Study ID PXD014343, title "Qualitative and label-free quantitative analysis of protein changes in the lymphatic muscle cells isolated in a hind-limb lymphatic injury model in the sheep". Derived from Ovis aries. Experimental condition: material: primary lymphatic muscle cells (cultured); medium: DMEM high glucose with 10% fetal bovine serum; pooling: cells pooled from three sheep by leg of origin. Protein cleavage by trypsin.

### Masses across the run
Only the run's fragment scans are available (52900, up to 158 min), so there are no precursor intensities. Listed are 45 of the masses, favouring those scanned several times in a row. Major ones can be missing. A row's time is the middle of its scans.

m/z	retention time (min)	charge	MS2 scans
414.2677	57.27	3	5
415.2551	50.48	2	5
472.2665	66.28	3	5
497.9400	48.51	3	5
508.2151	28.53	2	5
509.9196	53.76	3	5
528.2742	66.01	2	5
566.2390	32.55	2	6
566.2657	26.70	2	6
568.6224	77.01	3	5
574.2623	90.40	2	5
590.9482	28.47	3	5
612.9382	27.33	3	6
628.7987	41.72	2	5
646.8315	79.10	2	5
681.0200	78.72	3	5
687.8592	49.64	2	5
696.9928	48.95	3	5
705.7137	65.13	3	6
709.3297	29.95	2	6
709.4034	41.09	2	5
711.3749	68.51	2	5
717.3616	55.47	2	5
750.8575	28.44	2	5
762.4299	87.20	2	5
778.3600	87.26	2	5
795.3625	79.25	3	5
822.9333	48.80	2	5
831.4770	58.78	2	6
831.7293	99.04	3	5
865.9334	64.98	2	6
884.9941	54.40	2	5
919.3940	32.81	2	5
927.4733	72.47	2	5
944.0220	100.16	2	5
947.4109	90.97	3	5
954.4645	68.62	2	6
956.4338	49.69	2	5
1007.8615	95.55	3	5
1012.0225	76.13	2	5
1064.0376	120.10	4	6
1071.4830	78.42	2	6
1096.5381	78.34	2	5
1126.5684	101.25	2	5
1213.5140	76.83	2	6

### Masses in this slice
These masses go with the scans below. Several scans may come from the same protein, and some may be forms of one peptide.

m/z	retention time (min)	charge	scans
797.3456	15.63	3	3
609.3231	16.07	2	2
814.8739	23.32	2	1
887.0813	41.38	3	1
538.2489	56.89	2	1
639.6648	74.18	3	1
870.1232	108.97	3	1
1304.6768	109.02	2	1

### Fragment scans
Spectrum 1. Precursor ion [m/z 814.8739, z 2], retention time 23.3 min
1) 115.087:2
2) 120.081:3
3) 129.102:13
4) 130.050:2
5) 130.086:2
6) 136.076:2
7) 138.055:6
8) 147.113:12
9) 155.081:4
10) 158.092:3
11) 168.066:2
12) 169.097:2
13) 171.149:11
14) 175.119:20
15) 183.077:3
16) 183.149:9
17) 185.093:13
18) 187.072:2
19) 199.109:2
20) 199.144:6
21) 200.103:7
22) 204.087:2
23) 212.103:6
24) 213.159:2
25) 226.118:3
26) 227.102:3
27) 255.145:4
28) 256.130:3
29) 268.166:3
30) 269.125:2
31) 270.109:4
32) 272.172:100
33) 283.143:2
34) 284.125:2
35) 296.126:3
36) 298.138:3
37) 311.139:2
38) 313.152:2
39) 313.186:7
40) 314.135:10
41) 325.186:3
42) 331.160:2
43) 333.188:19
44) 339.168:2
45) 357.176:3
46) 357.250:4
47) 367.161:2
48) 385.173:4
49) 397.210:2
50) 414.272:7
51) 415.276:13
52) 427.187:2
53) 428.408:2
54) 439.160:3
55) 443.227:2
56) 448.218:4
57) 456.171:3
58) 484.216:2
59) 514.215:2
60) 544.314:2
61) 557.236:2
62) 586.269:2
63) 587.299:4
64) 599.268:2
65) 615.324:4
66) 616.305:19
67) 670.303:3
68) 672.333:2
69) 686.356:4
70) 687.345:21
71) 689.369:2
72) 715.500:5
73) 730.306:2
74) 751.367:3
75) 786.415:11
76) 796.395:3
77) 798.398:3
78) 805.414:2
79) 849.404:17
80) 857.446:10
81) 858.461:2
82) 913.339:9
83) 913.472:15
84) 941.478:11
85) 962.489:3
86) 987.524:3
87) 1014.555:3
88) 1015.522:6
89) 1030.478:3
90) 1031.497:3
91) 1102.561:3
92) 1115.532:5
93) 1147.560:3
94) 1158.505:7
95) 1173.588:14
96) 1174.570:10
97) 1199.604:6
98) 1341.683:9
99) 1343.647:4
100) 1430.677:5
Ions assigned: 175.119 (y1), 272.172 (y2), 941.478 (y8), 1115.532 (y10), 185.093 (b2), 314.135 (b3), 385.173 (b4), 514.215 (b5), 158.092 (y1-NH3), 255.145 (y2-NH3), 296.126 (b3-H2O), 367.161 (b4-H2O), 357.176 (a4), 298.138 (int(PEA)), 313.152 (int(SPQ)), 427.187 (int(PEAE)), 670.303 (int(PQEVTD))
Peptide candidates: {"SPEAESSPQEVTDPR": "99%"}
Source protein: Uncharacterized protein (LRRFIP1, A0AC11APP3)

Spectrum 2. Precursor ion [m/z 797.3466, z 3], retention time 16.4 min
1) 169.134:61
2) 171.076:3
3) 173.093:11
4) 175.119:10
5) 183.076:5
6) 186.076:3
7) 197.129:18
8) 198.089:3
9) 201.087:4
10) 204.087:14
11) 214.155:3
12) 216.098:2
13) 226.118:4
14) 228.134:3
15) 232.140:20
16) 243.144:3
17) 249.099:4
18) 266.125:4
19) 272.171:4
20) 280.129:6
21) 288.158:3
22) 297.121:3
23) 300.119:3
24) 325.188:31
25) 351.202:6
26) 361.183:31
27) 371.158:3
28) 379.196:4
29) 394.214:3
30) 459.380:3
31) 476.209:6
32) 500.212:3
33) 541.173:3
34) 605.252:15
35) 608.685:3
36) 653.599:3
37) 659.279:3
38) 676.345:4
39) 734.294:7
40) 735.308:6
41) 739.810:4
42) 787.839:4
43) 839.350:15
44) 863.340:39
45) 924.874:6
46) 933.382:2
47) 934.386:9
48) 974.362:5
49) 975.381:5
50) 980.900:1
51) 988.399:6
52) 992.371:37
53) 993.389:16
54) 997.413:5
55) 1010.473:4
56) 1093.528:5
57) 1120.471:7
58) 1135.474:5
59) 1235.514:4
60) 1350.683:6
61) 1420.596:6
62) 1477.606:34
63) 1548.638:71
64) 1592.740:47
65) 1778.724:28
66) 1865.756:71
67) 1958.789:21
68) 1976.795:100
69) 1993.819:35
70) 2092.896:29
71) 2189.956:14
Ions assigned: 175.119 (y1), 232.140 (y2), 361.183 (y3), 476.209 (y4), 605.252 (y5), 734.294 (y6), 863.340 (y7), 992.371 (y8), 1120.471 (y9), 1420.596 (y12), 1477.606 (y13), 1548.638 (y14), 839.350 (y15++), 1778.724 (y16), 1865.756 (y17), 933.382 (y17++), 1993.819 (y18), 997.413 (y18++), 2092.896 (y19), 2189.956 (y20), 201.087 (b2), 974.362 (y8-H2O), 924.874 (y17-NH3++), 1976.795 (y18-NH3), 988.399 (y18-H2O++), 183.076 (b2-H2O), 280.129 (b3-H2O), 379.196 (b4-H2O), 173.093 (a2), 169.134 (int(PV-CO)), 197.129 (int(PV)), 216.098 (int(QS)), 228.134 (int(VQ)), 243.144 (int(NK)), 325.188 (int(PVQ))
Peptide candidates: {"EAPVQSTEAGGENKEEEEDEGR": "99%"}
Source protein: Uncharacterized protein (LRRFIP1, A0AC11APP3)

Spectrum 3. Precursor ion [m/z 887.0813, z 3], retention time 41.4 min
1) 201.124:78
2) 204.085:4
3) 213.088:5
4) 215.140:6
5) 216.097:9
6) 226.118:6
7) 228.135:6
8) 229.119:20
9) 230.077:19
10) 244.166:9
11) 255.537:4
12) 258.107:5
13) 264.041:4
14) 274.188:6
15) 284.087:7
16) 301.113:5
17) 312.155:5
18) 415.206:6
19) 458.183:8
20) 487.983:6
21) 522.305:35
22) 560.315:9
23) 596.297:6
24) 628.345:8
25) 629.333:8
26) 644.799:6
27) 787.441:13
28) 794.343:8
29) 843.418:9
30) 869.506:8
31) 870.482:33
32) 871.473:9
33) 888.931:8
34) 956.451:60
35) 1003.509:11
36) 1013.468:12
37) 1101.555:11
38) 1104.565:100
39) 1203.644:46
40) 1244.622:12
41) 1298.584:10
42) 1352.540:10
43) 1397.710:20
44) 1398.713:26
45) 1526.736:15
Ions assigned: 274.188 (y2), 560.315 (y5), 787.441 (y7), 1003.509 (y9), 1104.565 (y10), 1203.644 (y11), 1397.710 (y13), 1526.736 (y14), 229.119 (b2), 458.183 (b4), 1013.468 (y19-NH3++), 201.124 (a2), 216.097 (int(SQ)), 228.135 (int(IN)), 230.077 (int(ND)), 258.107 (int(AEG)), 301.113 (int(NDA)), 1398.713 (y13 isotope)
Peptide candidates: {"DINDASQTESAEGHVTSENLGQTVR as its M+1 isotope": "90%"}
Source protein: Uncharacterized protein (LRRFIP1, A0AC11APP3)

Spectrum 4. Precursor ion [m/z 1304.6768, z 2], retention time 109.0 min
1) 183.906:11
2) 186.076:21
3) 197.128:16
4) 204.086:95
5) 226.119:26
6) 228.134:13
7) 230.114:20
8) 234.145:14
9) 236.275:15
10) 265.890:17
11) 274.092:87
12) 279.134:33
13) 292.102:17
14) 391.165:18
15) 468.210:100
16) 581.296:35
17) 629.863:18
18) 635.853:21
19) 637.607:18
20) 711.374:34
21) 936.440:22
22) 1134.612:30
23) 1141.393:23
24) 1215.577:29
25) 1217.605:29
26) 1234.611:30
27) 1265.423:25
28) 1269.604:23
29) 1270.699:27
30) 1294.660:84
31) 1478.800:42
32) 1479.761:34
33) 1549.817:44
Ions assigned: 711.374 (y5), 1134.612 (y10), 1294.660 (y11), 1478.800 (y13), 1549.817 (y14), 391.165 (b4)
Peptide candidates: {"FGEGLLEAELAALC[Carbamidomethyl]PAALAPYYLR": "90%"}
Source protein: Heat shock protein family B (small) member 6 (HSPB6, A0AC11C6K2)

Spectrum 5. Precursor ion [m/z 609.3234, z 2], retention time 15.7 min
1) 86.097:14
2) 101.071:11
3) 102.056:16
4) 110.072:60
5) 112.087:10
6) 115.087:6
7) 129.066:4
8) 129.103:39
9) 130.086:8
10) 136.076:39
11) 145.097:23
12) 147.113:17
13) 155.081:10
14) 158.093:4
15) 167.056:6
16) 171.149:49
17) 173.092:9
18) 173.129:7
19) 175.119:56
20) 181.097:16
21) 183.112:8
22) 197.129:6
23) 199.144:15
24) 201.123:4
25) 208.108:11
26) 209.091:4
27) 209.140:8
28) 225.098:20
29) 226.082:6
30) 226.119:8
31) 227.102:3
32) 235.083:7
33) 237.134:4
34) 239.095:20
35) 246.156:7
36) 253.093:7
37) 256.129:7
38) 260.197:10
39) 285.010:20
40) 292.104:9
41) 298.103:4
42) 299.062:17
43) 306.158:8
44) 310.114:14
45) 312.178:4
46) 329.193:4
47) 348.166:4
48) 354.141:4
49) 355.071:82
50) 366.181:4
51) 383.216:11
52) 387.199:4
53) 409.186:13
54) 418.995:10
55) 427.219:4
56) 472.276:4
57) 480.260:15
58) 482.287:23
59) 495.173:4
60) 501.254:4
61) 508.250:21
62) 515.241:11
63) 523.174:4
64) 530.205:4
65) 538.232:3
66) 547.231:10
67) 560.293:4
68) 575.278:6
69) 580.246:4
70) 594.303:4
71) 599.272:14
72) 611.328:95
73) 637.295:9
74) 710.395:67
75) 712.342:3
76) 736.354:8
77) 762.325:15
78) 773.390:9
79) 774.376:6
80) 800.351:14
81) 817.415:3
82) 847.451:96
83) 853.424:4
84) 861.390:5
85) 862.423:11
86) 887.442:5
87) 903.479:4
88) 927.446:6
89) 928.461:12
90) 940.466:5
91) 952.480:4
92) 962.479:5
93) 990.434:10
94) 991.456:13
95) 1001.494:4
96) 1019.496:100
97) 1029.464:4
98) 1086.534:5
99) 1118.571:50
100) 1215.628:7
Ions assigned: 175.119 (y1), 246.156 (y2), 383.216 (y3), 482.287 (y4), 611.328 (y5), 710.395 (y6), 847.451 (y7), 962.479 (y8), 1019.496 (y9), 1118.571 (y10), 199.144 (b2), 508.250 (b5), 736.354 (b7), 158.093 (y1-NH3), 594.303 (y5-NH3), 1001.494 (y9-H2O), 501.254 (y9-H2O++), 817.415 (b8-H2O), 171.149 (a2), 480.260 (a5), 209.140 (int(HV-CO)), 225.098 (int(DH-CO)), 237.134 (int(HV)), 253.093 (int(DH)), 310.114 (int(GDH)), 409.186 (int(VGDH)), 102.056 (imm. E), 110.072 (imm. H), 112.087 (imm. R-NH3)
Peptide candidates: {"VVGDHVEVHAR": "99%"}
Source protein: Heat shock protein family B (small) member 6 (HSPB6, A0AC11C6K2)

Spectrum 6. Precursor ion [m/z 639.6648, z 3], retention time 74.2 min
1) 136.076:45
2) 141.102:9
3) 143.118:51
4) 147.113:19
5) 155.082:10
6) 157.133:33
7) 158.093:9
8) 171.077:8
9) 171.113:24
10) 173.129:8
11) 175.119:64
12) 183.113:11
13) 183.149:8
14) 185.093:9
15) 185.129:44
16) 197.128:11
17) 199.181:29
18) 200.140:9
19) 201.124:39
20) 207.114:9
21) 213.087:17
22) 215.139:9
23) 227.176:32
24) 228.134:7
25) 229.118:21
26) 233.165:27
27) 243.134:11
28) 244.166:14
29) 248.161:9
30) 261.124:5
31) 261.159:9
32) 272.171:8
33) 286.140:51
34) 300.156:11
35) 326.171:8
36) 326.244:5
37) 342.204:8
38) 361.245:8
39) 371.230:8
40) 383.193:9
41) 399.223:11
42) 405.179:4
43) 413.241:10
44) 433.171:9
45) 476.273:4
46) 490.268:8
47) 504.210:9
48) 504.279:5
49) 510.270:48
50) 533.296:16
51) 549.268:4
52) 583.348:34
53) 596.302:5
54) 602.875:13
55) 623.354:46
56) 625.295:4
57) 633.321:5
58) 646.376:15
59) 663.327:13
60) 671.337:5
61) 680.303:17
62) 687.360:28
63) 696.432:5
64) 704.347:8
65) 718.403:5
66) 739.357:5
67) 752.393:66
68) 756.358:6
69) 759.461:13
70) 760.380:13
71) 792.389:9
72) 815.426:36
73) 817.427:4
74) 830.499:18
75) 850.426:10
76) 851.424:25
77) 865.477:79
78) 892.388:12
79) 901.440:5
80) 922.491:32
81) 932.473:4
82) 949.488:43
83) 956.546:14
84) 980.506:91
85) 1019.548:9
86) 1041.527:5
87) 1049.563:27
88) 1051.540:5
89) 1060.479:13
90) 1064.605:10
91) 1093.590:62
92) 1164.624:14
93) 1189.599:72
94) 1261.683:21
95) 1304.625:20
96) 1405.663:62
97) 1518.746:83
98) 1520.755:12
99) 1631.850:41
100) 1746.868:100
Ions assigned: 175.119 (y1), 490.268 (y4), 815.426 (y7), 1189.599 (y10), 1304.625 (y11), 1405.663 (y12), 1518.746 (y13), 1631.850 (y14), 1746.868 (y15), 171.113 (b2), 286.140 (b3), 399.223 (b4), 158.093 (y1-NH3), 1041.527 (y9-NH3), 143.118 (a2), 371.230 (a4), 326.171 (int(PVE)), 342.204 (int(IDI))
Peptide candidates: {"GIDILTDMSRPVELSDR": "99%"}
Source protein: T-complex protein 1 subunit delta (JEQ12_013827, A0A6P3YKL2)

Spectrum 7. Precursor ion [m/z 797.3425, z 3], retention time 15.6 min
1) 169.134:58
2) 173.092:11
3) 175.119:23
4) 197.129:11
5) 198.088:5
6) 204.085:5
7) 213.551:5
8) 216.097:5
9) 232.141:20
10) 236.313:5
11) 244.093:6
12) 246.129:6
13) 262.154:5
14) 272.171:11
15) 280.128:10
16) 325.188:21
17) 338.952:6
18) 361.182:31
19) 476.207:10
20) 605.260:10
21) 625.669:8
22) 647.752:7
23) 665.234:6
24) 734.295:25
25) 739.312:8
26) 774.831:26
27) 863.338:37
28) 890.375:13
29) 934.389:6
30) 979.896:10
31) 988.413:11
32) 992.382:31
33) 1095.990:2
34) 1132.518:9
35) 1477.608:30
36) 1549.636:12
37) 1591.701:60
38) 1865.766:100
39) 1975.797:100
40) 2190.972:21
The same precursor as scan 2. Recurring here: scan 2's y3, y4, y5, y6, y7, y8, y13 and y17.
Ions assigned: 175.119 (y1), 232.141 (y2), 361.182 (y3), 476.207 (y4), 605.260 (y5), 734.295 (y6), 863.338 (y7), 992.382 (y8), 1477.608 (y13), 739.312 (y13++), 774.831 (y14++), 1865.766 (y17), 1975.797 (y18-H2O), 988.413 (y18-H2O++), 280.128 (b3-H2O), 173.092 (a2), 169.134 (int(PV-CO)), 197.129 (int(PV)), 198.088 (int(QS-H2O)), 216.097 (int(QS)), 244.093 (int(EN)), 325.188 (int(PVQ))
Peptide candidates: {"EAPVQSTEAGGENKEEEEDEGR": "99%"}
Source protein: Uncharacterized protein (LRRFIP1, A0AC11APP3)

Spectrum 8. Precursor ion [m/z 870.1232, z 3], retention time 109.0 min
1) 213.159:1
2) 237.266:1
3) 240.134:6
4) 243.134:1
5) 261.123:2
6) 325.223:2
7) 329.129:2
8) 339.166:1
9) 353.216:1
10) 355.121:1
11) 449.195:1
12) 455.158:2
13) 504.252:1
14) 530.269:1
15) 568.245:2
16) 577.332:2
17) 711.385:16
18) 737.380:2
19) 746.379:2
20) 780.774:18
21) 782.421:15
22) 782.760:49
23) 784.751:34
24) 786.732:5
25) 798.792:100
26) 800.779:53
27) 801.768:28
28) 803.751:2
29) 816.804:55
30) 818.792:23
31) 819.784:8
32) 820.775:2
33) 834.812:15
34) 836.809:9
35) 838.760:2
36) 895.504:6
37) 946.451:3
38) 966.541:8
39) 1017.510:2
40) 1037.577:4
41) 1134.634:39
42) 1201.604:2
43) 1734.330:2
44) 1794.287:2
Ions assigned: 711.385 (y5), 782.421 (y6), 895.504 (y7), 966.541 (y8), 1037.577 (y9), 1134.634 (y10), 504.252 (b5), 746.379 (b7), 946.451 (b9), 1201.604 (b12)
Peptide candidates: {"FGEGLLEAELAALC[Carbamidomethyl]PAALAPYYLR": "90%"}
Source protein: Heat shock protein family B (small) member 6 (HSPB6, A0AC11C6K2)

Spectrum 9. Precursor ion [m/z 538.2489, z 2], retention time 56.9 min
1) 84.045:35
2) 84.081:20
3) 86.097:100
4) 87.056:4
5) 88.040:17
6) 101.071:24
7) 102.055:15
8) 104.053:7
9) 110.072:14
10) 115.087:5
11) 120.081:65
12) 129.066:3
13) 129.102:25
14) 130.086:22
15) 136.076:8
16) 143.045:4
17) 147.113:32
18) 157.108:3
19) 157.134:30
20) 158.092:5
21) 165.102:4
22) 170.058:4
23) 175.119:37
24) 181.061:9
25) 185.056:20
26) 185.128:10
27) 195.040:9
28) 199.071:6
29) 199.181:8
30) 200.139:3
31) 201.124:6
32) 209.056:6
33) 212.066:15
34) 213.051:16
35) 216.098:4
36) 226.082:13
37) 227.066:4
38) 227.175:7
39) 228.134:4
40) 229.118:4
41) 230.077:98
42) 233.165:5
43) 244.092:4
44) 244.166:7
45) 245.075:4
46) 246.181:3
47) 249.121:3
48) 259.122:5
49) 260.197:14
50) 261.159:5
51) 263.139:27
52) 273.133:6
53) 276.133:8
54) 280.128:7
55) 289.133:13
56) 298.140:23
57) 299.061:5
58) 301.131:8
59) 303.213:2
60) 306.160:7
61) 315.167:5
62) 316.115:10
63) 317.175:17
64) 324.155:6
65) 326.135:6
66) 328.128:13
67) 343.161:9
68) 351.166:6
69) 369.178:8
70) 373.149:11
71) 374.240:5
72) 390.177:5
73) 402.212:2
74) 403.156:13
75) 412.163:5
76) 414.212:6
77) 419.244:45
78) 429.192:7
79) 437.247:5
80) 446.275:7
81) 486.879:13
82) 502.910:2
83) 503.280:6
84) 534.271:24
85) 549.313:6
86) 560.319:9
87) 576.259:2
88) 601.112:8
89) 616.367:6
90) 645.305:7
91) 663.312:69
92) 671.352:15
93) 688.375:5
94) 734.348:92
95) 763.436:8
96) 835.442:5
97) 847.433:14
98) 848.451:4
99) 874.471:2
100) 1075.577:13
Ions assigned: none
Peptide candidates: none found

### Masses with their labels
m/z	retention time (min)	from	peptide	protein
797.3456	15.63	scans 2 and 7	EAPVQSTEAGGENKEEEEDEGR	LRRFIP1
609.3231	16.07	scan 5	VVGDHVEVHAR	HSPB6
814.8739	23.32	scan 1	SPEAESSPQEVTDPR	LRRFIP1
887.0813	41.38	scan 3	DINDASQTESAEGHVTSENLGQTVR as its M+1 isotope	LRRFIP1
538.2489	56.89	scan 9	unknown	-
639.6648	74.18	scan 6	GIDILTDMSRPVELSDR	T-complex protein 1 subunit delta (A0A6P3YKL2)
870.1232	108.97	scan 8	FGEGLLEAELAALC[Carbamidomethyl]PAALAPYYLR	HSPB6
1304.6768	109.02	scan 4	FGEGLLEAELAALC[Carbamidomethyl]PAALAPYYLR	HSPB6

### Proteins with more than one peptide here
- Scans 1, 2, 3 and 7: 3 peptides of Uncharacterized protein (LRRFIP1, A0AC11APP3). These scans cover residues 617-638, 656-670 and 861-885 of its 931 residues.
- Scans 4, 5 and 8: 2 peptides of Heat shock protein family B (small) member 6 (HSPB6, A0AC11C6K2). These scans cover residues 89-112 and 148-158 of its 220 residues.